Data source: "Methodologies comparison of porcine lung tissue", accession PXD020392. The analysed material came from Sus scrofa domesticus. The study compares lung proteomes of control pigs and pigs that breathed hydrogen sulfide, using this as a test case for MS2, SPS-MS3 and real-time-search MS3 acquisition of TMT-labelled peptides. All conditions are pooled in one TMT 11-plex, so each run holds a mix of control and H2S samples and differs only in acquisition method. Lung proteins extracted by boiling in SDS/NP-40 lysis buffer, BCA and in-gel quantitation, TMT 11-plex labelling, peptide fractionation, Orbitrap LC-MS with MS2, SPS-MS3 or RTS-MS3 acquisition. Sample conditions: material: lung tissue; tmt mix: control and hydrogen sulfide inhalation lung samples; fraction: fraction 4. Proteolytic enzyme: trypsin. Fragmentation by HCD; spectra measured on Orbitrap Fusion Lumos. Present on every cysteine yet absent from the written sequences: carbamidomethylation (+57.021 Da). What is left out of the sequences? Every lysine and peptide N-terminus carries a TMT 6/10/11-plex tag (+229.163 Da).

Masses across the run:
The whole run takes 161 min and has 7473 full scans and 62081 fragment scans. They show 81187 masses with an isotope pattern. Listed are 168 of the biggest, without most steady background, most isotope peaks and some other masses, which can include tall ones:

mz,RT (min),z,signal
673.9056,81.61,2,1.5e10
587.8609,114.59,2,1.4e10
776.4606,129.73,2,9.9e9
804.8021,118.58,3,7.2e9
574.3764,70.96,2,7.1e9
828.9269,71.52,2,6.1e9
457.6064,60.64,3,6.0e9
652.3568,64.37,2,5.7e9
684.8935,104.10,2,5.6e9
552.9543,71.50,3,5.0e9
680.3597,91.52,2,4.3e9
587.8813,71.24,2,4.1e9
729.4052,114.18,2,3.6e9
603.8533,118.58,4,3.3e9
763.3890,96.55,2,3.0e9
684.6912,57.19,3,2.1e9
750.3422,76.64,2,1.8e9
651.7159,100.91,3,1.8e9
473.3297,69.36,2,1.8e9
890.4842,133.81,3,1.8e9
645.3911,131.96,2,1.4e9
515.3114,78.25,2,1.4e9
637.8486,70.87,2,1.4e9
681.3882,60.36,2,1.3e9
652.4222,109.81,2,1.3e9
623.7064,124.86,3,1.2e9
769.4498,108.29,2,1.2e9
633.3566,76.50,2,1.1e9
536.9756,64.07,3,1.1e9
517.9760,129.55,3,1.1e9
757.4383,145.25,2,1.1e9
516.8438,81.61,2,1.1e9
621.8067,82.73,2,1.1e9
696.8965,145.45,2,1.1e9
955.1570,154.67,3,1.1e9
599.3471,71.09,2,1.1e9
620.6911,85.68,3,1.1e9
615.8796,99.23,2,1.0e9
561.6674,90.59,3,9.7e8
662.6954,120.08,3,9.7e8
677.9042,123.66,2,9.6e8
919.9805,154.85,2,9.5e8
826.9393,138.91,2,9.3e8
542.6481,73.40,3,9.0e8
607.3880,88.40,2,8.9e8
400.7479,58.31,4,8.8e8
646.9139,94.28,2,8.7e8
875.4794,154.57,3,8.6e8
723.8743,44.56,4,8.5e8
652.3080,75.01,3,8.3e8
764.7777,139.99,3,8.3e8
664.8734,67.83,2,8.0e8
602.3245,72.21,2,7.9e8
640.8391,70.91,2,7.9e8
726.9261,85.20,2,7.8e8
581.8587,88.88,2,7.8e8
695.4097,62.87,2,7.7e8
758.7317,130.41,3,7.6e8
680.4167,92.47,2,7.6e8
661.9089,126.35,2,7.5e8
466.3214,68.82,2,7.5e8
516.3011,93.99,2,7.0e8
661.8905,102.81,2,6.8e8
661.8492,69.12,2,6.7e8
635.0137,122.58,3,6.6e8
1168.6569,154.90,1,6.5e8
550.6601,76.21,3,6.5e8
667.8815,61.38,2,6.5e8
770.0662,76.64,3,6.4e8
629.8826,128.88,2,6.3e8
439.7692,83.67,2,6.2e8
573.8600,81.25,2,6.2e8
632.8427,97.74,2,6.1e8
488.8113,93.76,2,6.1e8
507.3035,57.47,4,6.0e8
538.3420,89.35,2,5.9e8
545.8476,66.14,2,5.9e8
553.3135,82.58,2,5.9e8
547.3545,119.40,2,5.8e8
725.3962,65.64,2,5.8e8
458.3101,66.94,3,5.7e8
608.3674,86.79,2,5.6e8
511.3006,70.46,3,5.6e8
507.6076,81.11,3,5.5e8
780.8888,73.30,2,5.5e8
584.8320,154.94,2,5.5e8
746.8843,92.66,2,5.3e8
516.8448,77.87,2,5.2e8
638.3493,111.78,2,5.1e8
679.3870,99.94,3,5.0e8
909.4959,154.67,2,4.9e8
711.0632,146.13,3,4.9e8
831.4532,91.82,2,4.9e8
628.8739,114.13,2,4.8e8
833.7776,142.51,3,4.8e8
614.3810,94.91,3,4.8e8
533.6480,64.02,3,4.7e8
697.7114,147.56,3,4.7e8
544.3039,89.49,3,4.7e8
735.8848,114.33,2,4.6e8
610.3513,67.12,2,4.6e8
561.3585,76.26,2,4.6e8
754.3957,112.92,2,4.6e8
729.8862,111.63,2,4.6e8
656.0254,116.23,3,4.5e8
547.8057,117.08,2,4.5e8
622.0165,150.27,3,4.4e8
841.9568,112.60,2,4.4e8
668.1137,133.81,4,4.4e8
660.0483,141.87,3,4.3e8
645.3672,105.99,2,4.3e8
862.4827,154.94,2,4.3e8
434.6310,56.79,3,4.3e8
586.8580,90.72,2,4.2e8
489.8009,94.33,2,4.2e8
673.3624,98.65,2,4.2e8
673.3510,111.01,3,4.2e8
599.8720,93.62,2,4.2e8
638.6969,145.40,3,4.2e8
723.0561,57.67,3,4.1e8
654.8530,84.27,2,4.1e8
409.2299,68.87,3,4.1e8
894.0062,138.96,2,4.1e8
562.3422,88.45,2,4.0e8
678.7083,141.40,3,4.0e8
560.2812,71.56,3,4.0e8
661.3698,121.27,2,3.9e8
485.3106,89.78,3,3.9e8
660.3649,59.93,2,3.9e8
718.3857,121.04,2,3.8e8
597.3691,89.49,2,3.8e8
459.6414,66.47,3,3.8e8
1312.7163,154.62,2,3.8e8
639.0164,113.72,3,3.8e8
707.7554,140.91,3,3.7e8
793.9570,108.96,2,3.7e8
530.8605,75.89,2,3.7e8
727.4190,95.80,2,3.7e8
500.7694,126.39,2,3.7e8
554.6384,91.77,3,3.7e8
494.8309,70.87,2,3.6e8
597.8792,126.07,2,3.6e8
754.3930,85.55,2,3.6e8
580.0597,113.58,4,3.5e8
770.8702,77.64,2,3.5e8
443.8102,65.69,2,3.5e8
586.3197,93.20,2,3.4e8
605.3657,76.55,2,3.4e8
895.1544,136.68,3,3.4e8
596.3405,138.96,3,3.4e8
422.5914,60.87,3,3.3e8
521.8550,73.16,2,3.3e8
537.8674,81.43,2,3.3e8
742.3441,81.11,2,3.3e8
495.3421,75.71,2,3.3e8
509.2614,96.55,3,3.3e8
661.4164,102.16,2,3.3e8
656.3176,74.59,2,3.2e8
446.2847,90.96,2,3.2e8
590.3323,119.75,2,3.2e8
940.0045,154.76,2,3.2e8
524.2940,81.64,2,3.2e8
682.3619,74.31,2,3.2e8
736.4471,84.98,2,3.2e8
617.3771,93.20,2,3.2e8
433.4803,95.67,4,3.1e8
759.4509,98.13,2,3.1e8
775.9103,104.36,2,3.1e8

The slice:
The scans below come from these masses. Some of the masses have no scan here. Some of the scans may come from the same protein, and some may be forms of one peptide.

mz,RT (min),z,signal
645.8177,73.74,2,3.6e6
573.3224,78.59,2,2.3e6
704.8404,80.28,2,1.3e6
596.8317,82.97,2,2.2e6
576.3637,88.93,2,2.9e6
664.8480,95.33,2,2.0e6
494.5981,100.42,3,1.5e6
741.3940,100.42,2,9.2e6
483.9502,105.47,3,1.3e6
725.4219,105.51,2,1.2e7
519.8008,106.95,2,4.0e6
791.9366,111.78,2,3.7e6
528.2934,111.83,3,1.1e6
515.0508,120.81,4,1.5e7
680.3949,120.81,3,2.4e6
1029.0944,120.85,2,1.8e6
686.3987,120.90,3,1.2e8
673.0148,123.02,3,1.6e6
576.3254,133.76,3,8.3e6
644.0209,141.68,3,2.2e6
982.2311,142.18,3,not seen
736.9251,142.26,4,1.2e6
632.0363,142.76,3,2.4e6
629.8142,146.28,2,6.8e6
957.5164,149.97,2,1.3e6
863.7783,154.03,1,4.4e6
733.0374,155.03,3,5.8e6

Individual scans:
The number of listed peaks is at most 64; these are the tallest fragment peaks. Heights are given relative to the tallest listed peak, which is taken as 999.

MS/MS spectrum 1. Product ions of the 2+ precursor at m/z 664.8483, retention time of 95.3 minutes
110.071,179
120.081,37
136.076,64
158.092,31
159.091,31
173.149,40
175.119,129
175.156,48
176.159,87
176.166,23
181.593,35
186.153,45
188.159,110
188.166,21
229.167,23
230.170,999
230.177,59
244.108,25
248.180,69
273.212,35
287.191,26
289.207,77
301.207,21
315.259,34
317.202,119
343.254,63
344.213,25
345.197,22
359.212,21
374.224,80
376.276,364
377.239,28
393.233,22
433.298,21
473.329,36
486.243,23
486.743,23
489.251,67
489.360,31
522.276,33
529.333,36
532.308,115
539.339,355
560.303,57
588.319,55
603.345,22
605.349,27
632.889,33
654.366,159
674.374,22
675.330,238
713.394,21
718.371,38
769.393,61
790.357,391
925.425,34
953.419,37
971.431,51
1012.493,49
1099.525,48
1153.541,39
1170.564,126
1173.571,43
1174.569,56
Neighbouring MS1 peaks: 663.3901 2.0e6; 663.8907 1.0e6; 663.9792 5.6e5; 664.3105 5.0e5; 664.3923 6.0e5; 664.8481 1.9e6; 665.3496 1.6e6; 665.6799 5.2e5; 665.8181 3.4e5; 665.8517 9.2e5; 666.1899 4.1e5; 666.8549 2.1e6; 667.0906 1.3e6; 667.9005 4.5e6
Peak annotations:
136.076,Y immonium
159.091,W immonium
230.170,whole tag
244.108,int GW
289.207,a_1
317.202,b_1
374.224,b_2
376.276,y_1
532.308,a_3
539.339,y_2
560.303,b_3
654.366,y_3
675.330,b_4
769.393,y_4
790.357,b_5
925.425,a_6
953.419,b_6
1012.493,y_6
Candidate sequences: {"SGWDDYK": "99%"}
From: Evolutionarily conserved signaling intermediate in Toll pathway, mitochondrial (A0A8D1D8G6)

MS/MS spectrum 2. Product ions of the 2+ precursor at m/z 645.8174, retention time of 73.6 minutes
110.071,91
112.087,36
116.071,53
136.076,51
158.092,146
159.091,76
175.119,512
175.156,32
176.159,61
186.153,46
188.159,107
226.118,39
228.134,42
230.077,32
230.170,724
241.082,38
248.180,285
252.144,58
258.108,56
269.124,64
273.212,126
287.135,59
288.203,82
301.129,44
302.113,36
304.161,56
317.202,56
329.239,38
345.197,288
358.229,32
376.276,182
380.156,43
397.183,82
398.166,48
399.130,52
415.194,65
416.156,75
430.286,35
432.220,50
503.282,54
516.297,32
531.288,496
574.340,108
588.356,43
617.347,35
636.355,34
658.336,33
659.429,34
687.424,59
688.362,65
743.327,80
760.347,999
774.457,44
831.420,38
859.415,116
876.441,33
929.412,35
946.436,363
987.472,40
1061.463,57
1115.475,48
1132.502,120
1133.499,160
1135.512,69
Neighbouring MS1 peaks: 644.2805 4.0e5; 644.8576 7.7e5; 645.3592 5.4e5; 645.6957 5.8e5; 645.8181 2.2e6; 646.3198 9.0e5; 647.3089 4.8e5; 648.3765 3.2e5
Peak annotations:
112.087,R-NH3 immonium
158.092,y_1-NH3
159.091,W immonium
175.119,y_1
228.134,int VQ
230.077,int ND
230.170,whole tag
258.108,int QE
287.135,y_2-NH3
301.129,int WN
304.161,y_2
317.202,a_1
345.197,b_1
415.194,y_3-NH3
416.156,int WND
432.220,y_3
503.282,a_2
531.288,y_4
743.327,b_4-NH3
760.347,b_4
831.420,a_5
859.415,b_5
929.412,y_7-NH3
946.436,y_7
987.472,b_6
Candidate sequences: {"DWNDVQER": "98%"}
From: DNA repair protein XRCC4 (VCAN, A0A8D1NMS1)

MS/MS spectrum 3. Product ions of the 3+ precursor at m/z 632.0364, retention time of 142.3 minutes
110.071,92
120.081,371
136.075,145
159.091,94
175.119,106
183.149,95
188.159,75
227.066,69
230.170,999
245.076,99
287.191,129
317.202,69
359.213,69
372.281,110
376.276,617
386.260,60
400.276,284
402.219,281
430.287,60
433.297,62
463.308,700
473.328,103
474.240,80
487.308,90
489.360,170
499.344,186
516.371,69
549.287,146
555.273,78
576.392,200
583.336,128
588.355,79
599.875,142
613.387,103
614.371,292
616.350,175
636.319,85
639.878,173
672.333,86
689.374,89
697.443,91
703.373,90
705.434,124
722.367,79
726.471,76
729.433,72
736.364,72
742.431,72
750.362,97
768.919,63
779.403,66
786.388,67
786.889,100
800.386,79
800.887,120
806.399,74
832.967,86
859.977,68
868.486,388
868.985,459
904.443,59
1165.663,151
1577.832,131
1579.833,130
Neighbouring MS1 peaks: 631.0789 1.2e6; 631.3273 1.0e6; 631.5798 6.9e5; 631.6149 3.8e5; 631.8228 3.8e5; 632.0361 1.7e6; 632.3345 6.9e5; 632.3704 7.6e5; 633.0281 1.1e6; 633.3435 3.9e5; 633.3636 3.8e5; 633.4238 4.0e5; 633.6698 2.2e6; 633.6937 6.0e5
Peak annotations:
230.170,whole tag
317.202,b_1
376.276,y_1
430.287,b_2
487.308,b_3
489.360,y_2
583.336,y_8++
588.355,a_4
616.350,b_4
639.878,y_9++
705.434,y_4
729.433,b_5
1165.663,y_8
Candidate sequences: {"SLGEIPIVESEIK, carrying a sodium ion in place of a proton (+21.982 Da) at an undetermined site": "90%"}
From: Coatomer subunit beta (COPB1, D2SW95)

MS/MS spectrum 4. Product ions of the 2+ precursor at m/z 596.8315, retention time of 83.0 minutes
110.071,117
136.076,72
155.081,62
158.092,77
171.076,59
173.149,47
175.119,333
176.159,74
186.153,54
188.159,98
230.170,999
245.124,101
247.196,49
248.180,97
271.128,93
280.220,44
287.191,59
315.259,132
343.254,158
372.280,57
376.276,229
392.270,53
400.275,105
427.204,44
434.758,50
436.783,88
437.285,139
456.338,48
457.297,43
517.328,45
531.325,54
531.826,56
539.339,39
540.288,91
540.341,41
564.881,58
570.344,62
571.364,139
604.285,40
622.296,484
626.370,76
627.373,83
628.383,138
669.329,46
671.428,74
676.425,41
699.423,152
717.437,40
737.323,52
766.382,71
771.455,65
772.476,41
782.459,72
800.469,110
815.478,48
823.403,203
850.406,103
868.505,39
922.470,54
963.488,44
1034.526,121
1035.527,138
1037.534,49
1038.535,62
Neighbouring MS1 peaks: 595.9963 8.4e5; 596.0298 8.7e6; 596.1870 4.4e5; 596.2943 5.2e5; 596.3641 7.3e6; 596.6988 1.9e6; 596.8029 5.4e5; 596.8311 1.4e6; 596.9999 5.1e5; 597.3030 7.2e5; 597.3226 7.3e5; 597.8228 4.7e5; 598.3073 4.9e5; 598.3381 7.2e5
Peak annotations:
158.092,y_1-NH3
175.119,y_1
230.170,whole tag
245.124,y_2-NH3
315.259,a_1
343.254,b_1
456.338,b_2
571.364,b_3
604.285,y_6-H2O
622.296,y_6
628.383,b_4
671.428,a_5
699.423,b_5
737.323,y_7
772.476,a_6
782.459,b_6-H2O
800.469,b_6
850.406,y_8
Candidate sequences: {"IIDGATMSR": "99%"}
From: Dihydrolipoamide acetyltransferase component of pyruvate dehydrogenase complex (DBT, A0A5G2QFH7)

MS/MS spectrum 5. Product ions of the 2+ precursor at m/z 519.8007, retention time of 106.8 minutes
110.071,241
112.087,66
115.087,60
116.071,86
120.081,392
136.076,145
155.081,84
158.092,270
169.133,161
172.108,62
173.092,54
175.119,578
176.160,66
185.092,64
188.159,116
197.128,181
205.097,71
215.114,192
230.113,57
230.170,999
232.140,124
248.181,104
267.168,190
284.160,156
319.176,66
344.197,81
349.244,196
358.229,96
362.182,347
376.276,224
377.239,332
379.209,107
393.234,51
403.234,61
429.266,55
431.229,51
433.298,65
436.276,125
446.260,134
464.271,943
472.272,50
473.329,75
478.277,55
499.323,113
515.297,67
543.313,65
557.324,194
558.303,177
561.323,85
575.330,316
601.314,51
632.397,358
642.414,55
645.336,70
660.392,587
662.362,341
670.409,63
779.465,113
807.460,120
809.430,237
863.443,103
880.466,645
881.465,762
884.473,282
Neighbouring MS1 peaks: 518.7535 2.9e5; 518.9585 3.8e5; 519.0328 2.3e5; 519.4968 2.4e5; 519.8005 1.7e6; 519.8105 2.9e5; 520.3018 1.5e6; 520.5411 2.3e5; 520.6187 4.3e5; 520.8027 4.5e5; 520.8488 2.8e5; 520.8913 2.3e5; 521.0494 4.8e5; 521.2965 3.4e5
Peak annotations:
112.087,R-NH3 immonium
120.081,F immonium
158.092,y_1-NH3
169.133,int PV-CO
175.119,y_1
185.092,int SP
197.128,int PV
205.097,int FG
215.114,y_2-NH3
230.170,whole tag
232.140,y_2
284.160,int SPV
344.197,int PVF
349.244,a_1
362.182,y_3-NH3
377.239,b_1
379.209,y_3
431.229,int SPVF
436.276,a_2
446.260,b_2-H2O
464.271,b_2
478.277,y_4
543.313,b_3-H2O
558.303,y_5-NH3
561.323,b_3
575.330,y_5
632.397,a_4
645.336,y_6-NH3
660.392,b_4
662.362,y_6
779.465,a_5
807.460,b_5
Candidate sequences: {"FSPVFGR": "99%"}
From: Aladin (AAAS, A0A8D1JIF5)

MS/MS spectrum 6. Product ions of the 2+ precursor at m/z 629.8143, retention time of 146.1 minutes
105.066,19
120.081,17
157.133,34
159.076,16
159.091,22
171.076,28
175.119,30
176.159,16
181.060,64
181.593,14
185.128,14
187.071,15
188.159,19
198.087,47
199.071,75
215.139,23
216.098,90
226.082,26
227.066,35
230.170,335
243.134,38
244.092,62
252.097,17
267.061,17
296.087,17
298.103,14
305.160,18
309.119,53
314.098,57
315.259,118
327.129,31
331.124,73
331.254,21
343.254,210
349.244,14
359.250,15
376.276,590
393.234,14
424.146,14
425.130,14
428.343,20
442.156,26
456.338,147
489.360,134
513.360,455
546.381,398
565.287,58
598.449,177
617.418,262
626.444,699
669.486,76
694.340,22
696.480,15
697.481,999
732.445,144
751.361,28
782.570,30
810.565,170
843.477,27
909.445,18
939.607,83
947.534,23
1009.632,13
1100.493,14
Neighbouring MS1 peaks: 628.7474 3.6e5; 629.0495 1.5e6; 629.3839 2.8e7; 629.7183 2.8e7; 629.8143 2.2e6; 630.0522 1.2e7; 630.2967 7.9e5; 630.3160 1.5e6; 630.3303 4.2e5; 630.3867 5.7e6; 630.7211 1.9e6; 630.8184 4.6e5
Peak annotations:
120.081,F immonium
159.091,W immonium
175.119,y_1
230.170,whole tag
305.160,y_2-NH3
393.234,b_1
565.287,y_4
694.340,b_3
751.361,b_4
Candidate sequences: {"YWDGWFR": "90%"}
From: protein phosphatase methylesterase-1 (A0A480ECQ6)
Likely also present: ILGLAIESQDAGIK [z=3] - y_1 376.276, b_2 456.338, y_2 489.360, b_3 513.360, y_3 546.381, y_4 617.418, b_4 626.444, b_5 697.481, y_5 732.445, b_6 810.565, b_7 939.607, y_7 947.534

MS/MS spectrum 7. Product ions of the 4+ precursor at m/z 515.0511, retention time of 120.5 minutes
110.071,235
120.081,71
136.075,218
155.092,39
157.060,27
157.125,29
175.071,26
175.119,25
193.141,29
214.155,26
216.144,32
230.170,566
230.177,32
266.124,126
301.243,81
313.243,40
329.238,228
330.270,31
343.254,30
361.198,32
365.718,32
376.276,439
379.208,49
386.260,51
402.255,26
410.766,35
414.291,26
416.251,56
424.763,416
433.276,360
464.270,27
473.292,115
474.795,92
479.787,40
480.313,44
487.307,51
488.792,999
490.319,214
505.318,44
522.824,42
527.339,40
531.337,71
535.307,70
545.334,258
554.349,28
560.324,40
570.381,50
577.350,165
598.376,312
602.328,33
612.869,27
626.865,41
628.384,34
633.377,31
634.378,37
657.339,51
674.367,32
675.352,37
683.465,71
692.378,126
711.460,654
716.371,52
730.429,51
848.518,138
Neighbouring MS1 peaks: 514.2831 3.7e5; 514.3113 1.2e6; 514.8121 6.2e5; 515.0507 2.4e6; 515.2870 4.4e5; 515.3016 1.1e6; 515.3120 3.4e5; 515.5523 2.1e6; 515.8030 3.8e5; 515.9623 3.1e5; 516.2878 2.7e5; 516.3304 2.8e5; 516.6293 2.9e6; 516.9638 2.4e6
Peak annotations:
110.071,H immonium
136.075,Y immonium
230.170,whole tag
266.124,int HQ
301.243,a_1
329.238,b_1
376.276,y_1
379.208,int IHQ
424.763,b_6++
473.292,y_2-NH3
479.787,b_7-H2O++
488.792,b_7++
490.319,y_2
527.339,b_3
545.334,b_8++
560.324,y_3-NH3
570.381,a_4
577.350,y_3
598.376,b_4
626.865,b_9++
674.367,y_4-H2O
675.352,y_4-NH3
683.465,a_5
692.378,y_4
711.460,b_5
848.518,b_6
Candidate sequences: {"VPTAIHQLYLDSNK": "99%"}
From: Proline and arginine rich end leucine rich repeat protein (PRELP, A0A8D0N186)

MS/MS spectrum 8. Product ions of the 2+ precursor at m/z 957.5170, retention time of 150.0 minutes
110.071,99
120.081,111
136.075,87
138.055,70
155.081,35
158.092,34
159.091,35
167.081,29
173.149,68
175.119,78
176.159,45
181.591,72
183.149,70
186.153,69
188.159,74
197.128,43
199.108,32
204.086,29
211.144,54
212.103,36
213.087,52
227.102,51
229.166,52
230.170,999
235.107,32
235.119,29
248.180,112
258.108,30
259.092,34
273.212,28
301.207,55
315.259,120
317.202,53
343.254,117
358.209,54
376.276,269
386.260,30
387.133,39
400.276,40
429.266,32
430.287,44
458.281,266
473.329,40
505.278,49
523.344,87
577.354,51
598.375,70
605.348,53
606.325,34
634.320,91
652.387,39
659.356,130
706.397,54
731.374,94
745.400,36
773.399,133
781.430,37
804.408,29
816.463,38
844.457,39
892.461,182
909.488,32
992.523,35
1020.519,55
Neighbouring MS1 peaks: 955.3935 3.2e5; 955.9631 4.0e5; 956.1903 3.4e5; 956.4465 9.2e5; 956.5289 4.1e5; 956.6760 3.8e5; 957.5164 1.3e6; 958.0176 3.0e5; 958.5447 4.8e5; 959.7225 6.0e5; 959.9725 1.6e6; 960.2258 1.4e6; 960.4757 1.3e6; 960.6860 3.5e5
Peak annotations:
120.081,F immonium
230.170,whole tag
315.259,a_1
343.254,b_1
376.276,y_1
430.287,a_2
458.281,b_2
523.344,y_2
577.354,a_3
605.348,b_3
652.387,y_3
706.397,b_4
781.430,y_4
892.461,b_6
992.523,a_7
1020.519,b_7
Candidate sequences: {"IDFTADQIEEFK": "99%"}
From: Myosin light chain 4 (MYL4, F1RRT2)

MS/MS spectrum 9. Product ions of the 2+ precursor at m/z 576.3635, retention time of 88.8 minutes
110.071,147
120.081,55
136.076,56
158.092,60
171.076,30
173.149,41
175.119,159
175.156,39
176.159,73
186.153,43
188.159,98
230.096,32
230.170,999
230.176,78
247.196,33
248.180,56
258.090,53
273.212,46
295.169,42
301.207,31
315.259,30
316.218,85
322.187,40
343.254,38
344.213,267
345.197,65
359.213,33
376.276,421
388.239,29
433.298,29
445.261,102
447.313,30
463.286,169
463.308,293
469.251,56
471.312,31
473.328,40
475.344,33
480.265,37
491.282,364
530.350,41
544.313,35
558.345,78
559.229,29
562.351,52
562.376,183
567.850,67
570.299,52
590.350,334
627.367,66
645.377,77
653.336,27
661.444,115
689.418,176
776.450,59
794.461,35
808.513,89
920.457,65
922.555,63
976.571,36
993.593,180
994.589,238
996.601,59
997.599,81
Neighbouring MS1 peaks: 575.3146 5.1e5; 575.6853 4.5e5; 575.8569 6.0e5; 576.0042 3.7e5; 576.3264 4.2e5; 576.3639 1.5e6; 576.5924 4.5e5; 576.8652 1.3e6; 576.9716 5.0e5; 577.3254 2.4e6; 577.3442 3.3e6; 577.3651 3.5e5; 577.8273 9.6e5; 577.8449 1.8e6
Peak annotations: no assignments
Candidate sequences: unassigned

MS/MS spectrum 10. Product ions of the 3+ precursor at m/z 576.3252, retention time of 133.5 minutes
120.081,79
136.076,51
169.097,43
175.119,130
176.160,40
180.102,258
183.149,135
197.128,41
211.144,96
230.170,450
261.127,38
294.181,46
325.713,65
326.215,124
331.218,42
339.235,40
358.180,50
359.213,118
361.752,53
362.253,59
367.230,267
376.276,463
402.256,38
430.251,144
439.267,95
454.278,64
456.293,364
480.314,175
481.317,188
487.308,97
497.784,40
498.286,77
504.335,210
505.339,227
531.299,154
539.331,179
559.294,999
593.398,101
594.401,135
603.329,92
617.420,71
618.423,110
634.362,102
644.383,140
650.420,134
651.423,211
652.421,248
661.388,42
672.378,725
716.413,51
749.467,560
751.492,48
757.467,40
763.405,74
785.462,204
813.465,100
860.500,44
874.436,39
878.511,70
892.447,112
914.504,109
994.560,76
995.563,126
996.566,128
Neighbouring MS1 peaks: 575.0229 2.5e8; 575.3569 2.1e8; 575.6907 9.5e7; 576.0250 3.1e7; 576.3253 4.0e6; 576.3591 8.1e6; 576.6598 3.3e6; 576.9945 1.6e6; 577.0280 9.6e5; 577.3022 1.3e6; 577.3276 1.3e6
Peak annotations:
175.119,y_1
230.170,whole tag
331.218,a_1
358.180,int PLM(ox)
359.213,b_1
402.256,a_2
430.251,b_2
439.267,y_4-NH3
456.293,y_4
531.299,a_3
539.331,y_5-CH4SO
559.294,b_3
603.329,y_5
644.383,a_4
672.378,b_4
716.413,y_6
749.467,y_7-CH4SO
757.467,a_5
785.462,b_5
813.465,y_7
878.511,y_8-CH4SO
914.504,b_6
Candidate sequences: {"EAELLEPLM(ox)PAIR": "99%"}
From: Coatomer subunit beta (COPB1, D2SW95)

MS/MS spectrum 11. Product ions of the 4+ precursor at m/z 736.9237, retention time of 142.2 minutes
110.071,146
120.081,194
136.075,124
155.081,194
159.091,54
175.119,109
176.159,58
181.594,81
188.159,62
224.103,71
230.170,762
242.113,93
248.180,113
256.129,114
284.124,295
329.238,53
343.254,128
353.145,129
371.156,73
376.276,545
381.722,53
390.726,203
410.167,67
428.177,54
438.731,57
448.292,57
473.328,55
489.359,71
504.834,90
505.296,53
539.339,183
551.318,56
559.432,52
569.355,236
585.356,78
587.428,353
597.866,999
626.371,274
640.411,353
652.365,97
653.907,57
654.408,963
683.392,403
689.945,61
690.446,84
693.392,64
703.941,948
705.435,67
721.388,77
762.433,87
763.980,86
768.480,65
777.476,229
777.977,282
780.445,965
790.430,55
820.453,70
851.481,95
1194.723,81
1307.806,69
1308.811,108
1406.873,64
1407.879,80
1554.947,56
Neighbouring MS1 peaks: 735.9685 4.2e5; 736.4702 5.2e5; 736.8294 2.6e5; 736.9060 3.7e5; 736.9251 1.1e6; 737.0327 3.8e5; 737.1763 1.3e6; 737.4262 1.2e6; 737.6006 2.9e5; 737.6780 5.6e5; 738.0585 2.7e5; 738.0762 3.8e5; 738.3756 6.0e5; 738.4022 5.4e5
Peak annotations:
120.081,F immonium
136.075,Y immonium
155.081,int PG
224.103,int PGS-H2O
230.170,whole tag
242.113,int PGS
284.124,int PGE
371.156,int PGES
376.276,y_1
381.722,y_5-H2O++
390.726,y_5++
428.177,int PGESG
448.292,b_4++
504.834,b_5++
539.339,y_2
559.432,a_1
569.355,b_6++
587.428,b_1
597.866,b_7++
626.371,y_3
654.408,b_8++
683.392,y_4
703.941,b_9++
762.433,y_5-H2O
777.476,b_10++
777.977,b_10++ isotope
780.445,y_5
851.481,y_6
1194.723,b_7
1307.806,b_8
1308.811,b_8 isotope
1406.873,b_9
1407.879,b_9 isotope
Candidate sequences: {"KPPNLEGIVFPGESGLAPGSYK": "99%"}
From: Unk zinc finger (UNK, A0A8D2CBR5)

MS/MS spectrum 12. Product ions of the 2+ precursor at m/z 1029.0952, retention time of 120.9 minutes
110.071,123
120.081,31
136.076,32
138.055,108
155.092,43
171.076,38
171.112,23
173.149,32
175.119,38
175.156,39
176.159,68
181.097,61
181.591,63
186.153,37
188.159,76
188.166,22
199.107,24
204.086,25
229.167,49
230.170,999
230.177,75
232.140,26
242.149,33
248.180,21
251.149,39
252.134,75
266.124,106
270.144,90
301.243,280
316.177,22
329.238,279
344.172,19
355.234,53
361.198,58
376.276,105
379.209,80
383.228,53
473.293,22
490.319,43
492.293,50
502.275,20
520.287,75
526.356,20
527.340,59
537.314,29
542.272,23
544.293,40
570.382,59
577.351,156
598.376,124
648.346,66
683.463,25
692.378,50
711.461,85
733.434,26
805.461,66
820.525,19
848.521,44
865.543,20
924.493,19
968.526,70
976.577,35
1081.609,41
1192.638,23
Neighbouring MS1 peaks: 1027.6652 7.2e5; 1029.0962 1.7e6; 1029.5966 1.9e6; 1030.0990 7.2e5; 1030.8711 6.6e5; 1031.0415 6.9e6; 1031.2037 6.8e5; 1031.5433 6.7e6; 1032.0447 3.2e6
The same neutral mass as scan 7, at another charge and at about the same time. Shared peaks include scan 7's b_3, b_4, b_5, b_6, y_1, y_2, y_3 and y_4.
Peak annotations:
110.071,H immonium
136.076,Y immonium
230.170,whole tag
252.134,int PTA-H2O
270.144,int PTA
301.243,a_1
329.238,b_1
376.276,y_1
379.209,int IHQ
383.228,int PTAI
473.293,y_2-NH3
490.319,y_2
492.293,int IHQL
520.287,int PTAIH
527.340,b_3
542.272,int HQLY
570.382,a_4
577.351,y_3
598.376,b_4
648.346,int PTAIHQ
683.463,a_5
692.378,y_4
711.461,b_5
805.461,y_5
820.525,a_6
848.521,b_6
968.526,y_6
976.577,b_7
1081.609,y_7
1192.638,y_8-NH3
Candidate sequences: {"VPTAIHQLYLDSNK": "99%"}
From: Proline and arginine rich end leucine rich repeat protein (PRELP, A0A8D0N186)

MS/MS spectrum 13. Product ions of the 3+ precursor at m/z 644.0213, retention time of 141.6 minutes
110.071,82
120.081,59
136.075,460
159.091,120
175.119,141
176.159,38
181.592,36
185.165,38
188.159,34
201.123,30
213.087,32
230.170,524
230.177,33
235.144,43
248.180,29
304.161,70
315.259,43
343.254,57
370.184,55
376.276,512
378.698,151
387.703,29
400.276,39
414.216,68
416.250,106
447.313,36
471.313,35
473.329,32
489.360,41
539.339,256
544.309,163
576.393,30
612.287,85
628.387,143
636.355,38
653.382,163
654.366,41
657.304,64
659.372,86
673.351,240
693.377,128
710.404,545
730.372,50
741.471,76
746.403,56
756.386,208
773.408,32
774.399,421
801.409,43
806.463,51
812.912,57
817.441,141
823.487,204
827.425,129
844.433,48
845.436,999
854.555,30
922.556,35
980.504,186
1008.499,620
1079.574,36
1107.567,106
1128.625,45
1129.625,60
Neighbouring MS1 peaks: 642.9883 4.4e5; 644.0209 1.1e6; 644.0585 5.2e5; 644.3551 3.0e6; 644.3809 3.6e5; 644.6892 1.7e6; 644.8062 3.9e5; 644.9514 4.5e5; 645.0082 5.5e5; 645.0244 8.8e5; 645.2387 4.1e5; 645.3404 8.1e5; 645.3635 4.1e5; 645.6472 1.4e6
Peak annotations:
136.075,Y immonium
159.091,W immonium
230.170,whole tag
376.276,y_1
416.250,b_1
539.339,y_2
544.309,b_2
636.355,y_3-NH3
653.382,y_3
673.351,b_3
693.377,y_4-NH3
710.404,y_4
746.403,a_4
756.386,b_4-H2O
774.399,b_4
806.463,y_5-NH3
817.441,a_5
823.487,y_5
827.425,b_5-H2O
845.436,b_5
922.556,y_6
980.504,a_6
1008.499,b_6
1079.574,a_7
1107.567,b_7
Candidate sequences: {"WQETAYVLGNYK": "99%"}
From: Unk zinc finger (UNK, A0A8D2CBR5)
Likely also present: GIIDLIEER [z=2] - y_1 175.119, y_2 304.161, b_2 400.276, b_4 628.387, y_5 659.372, b_5 741.471, b_6 854.555

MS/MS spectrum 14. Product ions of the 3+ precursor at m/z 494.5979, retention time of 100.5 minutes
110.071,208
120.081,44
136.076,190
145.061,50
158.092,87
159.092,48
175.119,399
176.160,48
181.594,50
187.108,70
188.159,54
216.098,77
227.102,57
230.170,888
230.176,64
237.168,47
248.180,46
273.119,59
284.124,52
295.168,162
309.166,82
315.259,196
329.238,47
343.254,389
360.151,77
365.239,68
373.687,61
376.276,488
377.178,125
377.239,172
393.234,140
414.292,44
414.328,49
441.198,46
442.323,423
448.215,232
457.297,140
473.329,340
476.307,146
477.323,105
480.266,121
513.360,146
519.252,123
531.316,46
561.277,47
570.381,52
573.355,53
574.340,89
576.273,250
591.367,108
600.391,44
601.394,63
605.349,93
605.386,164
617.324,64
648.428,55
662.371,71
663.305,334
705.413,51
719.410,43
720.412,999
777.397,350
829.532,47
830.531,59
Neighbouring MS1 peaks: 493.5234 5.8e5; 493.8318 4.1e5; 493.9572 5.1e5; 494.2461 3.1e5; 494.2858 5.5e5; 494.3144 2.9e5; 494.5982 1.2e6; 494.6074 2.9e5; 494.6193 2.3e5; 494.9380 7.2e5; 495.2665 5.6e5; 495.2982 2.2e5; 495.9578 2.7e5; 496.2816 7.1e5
Peak annotations:
136.076,Y immonium
145.061,int SG
158.092,y_1-NH3
175.119,y_1
187.108,int VS
216.098,y_4-NH3++
230.170,whole tag
273.119,y_2-NH3
315.259,a_1
343.254,b_1
360.151,y_3-NH3
377.178,y_3
414.328,a_2
442.323,b_2
448.215,y_4
519.252,y_5
576.273,y_6
605.386,b_3
663.305,y_7
720.412,b_4
Candidate sequences: {"IVYDVSGAASDR": "99%"}
From: Coatomer subunit beta (COPB1, D2SW95)

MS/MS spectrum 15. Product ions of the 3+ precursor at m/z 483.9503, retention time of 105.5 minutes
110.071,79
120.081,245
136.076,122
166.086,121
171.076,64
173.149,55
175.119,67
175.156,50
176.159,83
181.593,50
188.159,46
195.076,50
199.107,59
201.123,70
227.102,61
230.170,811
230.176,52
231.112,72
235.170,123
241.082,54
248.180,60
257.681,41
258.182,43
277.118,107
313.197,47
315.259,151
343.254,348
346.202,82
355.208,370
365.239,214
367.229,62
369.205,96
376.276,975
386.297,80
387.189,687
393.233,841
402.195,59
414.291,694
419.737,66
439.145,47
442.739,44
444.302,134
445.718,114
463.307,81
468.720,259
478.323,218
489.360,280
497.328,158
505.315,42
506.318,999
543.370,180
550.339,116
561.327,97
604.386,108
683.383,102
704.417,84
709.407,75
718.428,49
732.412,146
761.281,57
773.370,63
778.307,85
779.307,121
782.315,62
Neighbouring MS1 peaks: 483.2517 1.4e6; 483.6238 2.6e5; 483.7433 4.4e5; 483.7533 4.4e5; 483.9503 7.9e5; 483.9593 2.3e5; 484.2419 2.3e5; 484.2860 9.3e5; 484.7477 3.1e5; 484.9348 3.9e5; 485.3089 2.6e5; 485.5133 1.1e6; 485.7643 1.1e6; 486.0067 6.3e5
Peak annotations:
136.076,Y immonium
230.170,whole tag
365.239,a_1
376.276,y_1
393.233,b_1
478.323,a_2
489.360,y_2
506.318,b_2
604.386,y_3
704.417,a_4
718.428,y_4
732.412,b_4
Candidate sequences: {"YLPENDLK": "99%"}
From: Serine/threonine-protein phosphatase (PPP6C, F2Z5N6)

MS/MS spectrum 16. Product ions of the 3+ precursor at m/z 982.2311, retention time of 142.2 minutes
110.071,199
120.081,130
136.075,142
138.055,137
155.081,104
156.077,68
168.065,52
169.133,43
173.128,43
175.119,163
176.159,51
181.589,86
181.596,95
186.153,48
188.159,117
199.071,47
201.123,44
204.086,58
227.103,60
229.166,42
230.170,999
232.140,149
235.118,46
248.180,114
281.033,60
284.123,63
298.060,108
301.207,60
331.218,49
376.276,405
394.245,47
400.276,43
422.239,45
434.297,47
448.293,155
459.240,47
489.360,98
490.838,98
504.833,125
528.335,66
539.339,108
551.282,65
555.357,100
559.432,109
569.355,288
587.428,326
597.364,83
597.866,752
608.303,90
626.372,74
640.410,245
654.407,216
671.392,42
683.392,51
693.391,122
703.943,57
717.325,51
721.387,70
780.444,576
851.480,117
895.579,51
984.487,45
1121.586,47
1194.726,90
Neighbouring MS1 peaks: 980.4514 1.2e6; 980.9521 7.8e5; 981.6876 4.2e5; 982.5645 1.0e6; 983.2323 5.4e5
The same neutral mass as scan 11, at another charge and at about the same time. Shared peaks include that scan's b_8++, b_9++, y_1, y_2, y_3, y_4, y_5 and y_6.
Peak annotations:
120.081,F immonium
136.075,Y immonium
155.081,int PG
230.170,whole tag
284.123,int PGE
376.276,y_1
422.239,int PPNL
448.293,b_4++
504.833,b_5++
539.339,y_2
551.282,int PPNLE
559.432,a_1
569.355,b_6++
587.428,b_1
597.866,b_7++
608.303,int PPNLEG
626.372,y_3
654.407,b_8++
683.392,y_4
703.943,b_9++
780.444,y_5
851.480,y_6
895.579,b_4
1194.726,b_7
Candidate sequences: {"KPPNLEGIVFPGESGLAPGSYK": "99%"}
From: Unk zinc finger (UNK, A0A8D2CBR5)

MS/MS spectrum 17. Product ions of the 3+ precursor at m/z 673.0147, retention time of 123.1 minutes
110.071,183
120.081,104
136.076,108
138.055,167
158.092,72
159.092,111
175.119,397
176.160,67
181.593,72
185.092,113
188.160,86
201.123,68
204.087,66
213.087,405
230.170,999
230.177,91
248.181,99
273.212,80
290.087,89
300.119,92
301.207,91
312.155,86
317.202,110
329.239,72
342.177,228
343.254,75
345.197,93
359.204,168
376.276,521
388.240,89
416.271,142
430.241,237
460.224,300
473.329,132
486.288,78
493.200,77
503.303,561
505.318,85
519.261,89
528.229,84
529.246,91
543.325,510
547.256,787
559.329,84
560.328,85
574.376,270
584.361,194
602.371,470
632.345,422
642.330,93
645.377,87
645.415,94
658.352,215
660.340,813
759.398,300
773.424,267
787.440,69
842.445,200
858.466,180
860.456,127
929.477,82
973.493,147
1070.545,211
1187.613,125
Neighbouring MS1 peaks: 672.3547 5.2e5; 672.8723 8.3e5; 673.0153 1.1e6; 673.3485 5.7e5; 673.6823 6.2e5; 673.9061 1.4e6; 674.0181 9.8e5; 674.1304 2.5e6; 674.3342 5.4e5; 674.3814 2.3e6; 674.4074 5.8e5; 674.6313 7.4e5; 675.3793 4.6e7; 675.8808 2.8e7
Peak annotations:
158.092,y_1-NH3
175.119,y_1
185.092,int SP
201.123,int SI
213.087,int PD
230.170,whole tag
300.119,int SPD
312.155,int PDV
317.202,a_1
342.177,y_3-NH3
345.197,b_1
359.204,y_3
430.241,y_4
460.224,b_2
519.261,a_3
528.229,int PDVTD
529.246,b_3-H2O
543.325,y_5
547.256,b_3
632.345,a_4
642.330,b_4-H2O
658.352,y_6
660.340,b_4
759.398,y_7
773.424,b_5
842.445,b_6-H2O
858.466,y_8
860.456,b_6
929.477,b_7-H2O
973.493,y_9
1070.545,y_10
Candidate sequences: {"DDSIISSPDVTDIAPSR": "99%"}
From: DNA repair protein XRCC4 (VCAN, A0A8D1NMS1)

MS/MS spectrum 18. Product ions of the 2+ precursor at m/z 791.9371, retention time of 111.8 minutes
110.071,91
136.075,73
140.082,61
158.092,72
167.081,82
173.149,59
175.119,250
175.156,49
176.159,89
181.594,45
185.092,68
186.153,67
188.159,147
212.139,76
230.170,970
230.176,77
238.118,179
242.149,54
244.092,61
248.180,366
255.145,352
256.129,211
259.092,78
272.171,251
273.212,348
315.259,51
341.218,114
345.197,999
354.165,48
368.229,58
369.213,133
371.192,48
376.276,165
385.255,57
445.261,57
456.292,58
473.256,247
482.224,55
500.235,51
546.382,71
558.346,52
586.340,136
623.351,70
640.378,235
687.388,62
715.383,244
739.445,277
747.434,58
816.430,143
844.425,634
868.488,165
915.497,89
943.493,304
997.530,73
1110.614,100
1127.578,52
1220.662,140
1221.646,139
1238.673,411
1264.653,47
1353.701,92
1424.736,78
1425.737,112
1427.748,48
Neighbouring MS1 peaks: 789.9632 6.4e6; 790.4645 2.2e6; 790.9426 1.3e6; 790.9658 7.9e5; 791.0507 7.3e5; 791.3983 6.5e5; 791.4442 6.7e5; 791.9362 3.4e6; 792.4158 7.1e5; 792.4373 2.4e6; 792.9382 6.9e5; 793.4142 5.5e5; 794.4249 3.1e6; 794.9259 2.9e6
Peak annotations:
158.092,y_1-NH3
167.081,int PS-H2O
175.119,y_1
185.092,int PS
230.170,whole tag
238.118,int PSA-H2O
242.149,int QL
255.145,y_2-NH3
256.129,int PSA
259.092,int EE
272.171,y_2
345.197,b_1
368.229,y_3-NH3
369.213,int PSAL
371.192,int QLE
385.255,y_3
445.261,a_2
456.292,y_4
473.256,b_2
500.235,int QLEE
558.346,a_3
586.340,b_3
623.351,y_6-NH3
640.378,y_6
687.388,a_4
715.383,b_4
739.445,y_7
816.430,a_5
844.425,b_5
868.488,y_8
915.497,a_6
943.493,b_6
997.530,y_9
1110.614,y_10
1127.578,b_8
1220.662,y_11-H2O
1221.646,y_11-NH3
1238.673,y_11
Candidate sequences: {"N(deam)QLEEVPSALPR": "99%"}
From: Proline and arginine rich end leucine rich repeat protein (PRELP, A0A8D0N186)

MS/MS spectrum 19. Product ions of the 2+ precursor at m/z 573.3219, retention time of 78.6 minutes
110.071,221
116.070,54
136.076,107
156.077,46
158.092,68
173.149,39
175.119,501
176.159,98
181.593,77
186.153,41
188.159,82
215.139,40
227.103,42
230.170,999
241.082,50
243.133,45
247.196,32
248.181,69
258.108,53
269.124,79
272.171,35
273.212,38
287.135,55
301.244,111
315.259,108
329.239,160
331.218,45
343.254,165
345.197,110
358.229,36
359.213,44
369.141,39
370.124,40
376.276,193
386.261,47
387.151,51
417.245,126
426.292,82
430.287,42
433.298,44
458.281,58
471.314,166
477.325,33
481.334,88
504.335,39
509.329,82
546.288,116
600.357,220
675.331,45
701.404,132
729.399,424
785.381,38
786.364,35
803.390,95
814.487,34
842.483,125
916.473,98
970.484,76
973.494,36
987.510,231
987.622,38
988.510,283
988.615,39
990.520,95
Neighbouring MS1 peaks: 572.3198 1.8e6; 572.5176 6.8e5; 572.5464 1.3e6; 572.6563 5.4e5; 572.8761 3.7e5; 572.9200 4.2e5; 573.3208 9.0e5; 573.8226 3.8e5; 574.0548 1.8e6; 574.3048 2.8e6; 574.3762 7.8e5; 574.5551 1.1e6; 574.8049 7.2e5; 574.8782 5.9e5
Peak annotations:
158.092,y_1-NH3
175.119,y_1
230.170,whole tag
287.135,y_2-NH3
315.259,a_1
343.254,b_1
369.141,int QEE-H2O
387.151,int QEE
417.245,y_3
471.314,b_2
546.288,y_4
600.357,b_3
675.331,y_5
701.404,a_4
729.399,b_4
785.381,y_6-H2O
786.364,y_6-NH3
803.390,y_6
814.487,a_5
842.483,b_5
Candidate sequences: {"LQEELER": "85%", "IQEELER": "15%"}
From: Unk zinc finger (UNK, A0A8D2CBR5)

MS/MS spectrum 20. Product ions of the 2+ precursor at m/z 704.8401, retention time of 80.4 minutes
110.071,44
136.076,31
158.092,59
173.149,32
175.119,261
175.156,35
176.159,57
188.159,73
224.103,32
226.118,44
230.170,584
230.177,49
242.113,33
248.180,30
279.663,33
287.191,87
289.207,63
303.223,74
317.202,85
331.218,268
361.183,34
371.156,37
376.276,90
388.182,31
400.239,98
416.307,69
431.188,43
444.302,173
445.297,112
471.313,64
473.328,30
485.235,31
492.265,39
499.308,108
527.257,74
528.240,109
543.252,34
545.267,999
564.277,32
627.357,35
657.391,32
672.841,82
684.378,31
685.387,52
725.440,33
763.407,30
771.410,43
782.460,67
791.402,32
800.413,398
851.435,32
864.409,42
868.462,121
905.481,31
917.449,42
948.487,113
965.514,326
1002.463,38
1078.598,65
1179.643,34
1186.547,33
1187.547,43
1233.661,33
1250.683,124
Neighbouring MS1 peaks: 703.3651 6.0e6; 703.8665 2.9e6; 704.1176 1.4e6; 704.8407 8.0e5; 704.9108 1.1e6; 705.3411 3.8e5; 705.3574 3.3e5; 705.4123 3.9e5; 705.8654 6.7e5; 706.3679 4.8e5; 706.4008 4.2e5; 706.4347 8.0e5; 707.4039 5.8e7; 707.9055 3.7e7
Peak annotations:
158.092,y_1-NH3
175.119,y_1
224.103,int PSG-H2O
230.170,whole tag
242.113,int PSG
289.207,a_1
317.202,b_1
361.183,y_3
371.156,int PSGE
400.239,b_2-CH4SO
431.188,y_4-NH3
499.308,b_3-CH4SO
527.257,y_5-H2O
528.240,y_5-NH3
545.267,y_5
672.841,precursor-CH4SO++
685.387,b_4-CH4SO
800.413,b_5-CH4SO
864.409,b_5
Candidate sequences: {"SM(ox)VWDPSGER": "50%"}
From: Aladin (AAAS, A0A8D1JIF5), if the peptide is right

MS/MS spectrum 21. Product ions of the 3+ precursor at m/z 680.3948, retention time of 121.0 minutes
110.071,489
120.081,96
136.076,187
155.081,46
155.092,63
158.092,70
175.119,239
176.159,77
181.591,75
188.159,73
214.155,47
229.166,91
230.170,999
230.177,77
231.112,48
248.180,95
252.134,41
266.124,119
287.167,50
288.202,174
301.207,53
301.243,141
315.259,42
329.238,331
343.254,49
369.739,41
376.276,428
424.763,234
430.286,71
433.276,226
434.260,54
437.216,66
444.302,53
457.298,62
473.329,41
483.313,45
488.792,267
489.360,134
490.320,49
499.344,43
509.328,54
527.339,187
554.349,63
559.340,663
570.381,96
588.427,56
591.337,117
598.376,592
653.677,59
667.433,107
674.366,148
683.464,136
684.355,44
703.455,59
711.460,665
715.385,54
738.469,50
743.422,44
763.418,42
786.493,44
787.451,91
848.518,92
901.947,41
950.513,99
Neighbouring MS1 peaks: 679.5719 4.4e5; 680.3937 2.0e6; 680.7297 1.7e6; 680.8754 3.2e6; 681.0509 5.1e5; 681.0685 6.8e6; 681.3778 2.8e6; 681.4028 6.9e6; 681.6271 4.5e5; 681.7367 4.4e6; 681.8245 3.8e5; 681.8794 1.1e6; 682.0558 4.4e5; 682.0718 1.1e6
Compared with scan 7, the neutral mass is about 18.01 Da lighter. Recurring here: scan 7's b_3, b_4, b_5, b_6, b_6++, b_7++, y_1 and y_2. Shifted by that mass: that scan's y_3 to 559.340, y_4 to 674.366.
Peak annotations:
110.071,H immonium
136.076,Y immonium
230.170,whole tag
266.124,int HQ
301.243,a_1
329.238,b_1
376.276,y_1
424.763,b_6++
488.792,b_7++
490.320,y_2
499.344,a_3
509.328,b_3-H2O
527.339,b_3
559.340,y_3
570.381,a_4
598.376,b_4
674.366,y_4
683.464,a_5
711.460,b_5
787.451,y_5
848.518,b_6
950.513,y_6
Candidate sequences: {"VPTAIHQLYLDS(-h2o)NK": "90%"}
From: Proline and arginine rich end leucine rich repeat protein (PRELP, A0A8D0N186)

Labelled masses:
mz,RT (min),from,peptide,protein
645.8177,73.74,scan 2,DWNDVQER,VCAN
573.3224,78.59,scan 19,LQEELER,UNK
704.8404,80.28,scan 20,SM(ox)VWDPSGER (only a guess),"AAAS, if the peptide is right"
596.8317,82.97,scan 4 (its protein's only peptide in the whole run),IIDGATMSR,DBT (rests on one peptide)
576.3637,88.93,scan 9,unknown,-
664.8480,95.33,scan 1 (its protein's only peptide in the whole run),SGWDDYK,"Evolutionarily conserved signaling intermediate in Toll pathway, mitochondrial (A0A8D1D8G6) (rests on one peptide)"
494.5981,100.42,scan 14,IVYDVSGAASDR,COPB1
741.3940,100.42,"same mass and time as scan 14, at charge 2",IVYDVSGAASDR,COPB1
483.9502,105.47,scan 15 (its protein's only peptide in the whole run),YLPENDLK,PPP6C (rests on one peptide)
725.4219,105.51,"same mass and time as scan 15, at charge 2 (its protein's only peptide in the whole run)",YLPENDLK,PPP6C (rests on one peptide)
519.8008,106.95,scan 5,FSPVFGR,AAAS
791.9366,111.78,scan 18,N(deam)QLEEVPSALPR,PRELP
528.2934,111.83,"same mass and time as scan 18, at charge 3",N(deam)QLEEVPSALPR,PRELP
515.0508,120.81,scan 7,VPTAIHQLYLDSNK,PRELP
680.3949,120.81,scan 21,VPTAIHQLYLDS(-h2o)NK,PRELP
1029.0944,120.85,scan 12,VPTAIHQLYLDSNK,PRELP
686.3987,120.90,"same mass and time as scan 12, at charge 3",VPTAIHQLYLDSNK,PRELP
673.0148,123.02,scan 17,DDSIISSPDVTDIAPSR,VCAN
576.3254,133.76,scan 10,EAELLEPLM(ox)PAIR,COPB1
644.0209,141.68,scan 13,WQETAYVLGNYK,UNK
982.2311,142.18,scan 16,KPPNLEGIVFPGESGLAPGSYK,UNK
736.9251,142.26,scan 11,KPPNLEGIVFPGESGLAPGSYK,UNK
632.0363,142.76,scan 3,"SLGEIPIVESEIK and a sodium ion in place of a proton (+21.982 Da), position not fixed by the fragments",COPB1
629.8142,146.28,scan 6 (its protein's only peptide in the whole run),YWDGWFR,protein phosphatase methylesterase-1 (A0A480ECQ6) (rests on one peptide)
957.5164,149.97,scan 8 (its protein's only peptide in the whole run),IDFTADQIEEFK,MYL4 (rests on one peptide)
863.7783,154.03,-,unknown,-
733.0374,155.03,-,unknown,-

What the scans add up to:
- Scans 2 and 17: 2 peptides of DNA repair protein XRCC4 (VCAN, A0A8D1NMS1). These scans cover residues 154-161 and 279-295 of its 359 residues.
- Scans 3, 10 and 14: 3 peptides of Coatomer subunit beta (COPB1, D2SW95). These scans cover residues 129-141, 482-494 and 803-814 of its 953 residues.
- Scans 7, 12, 18 and 21: 2 peptides of Proline and arginine rich end leucine rich repeat protein (PRELP, A0A8D0N186). These scans cover residues 202-213 and 282-295 of its 424 residues.
- Scans 11, 13, 16 and 19: 3 peptides of Unk zinc finger (UNK, A0A8D2CBR5). These scans cover residues 226-237, 412-433 and 733-739 of its 916 residues.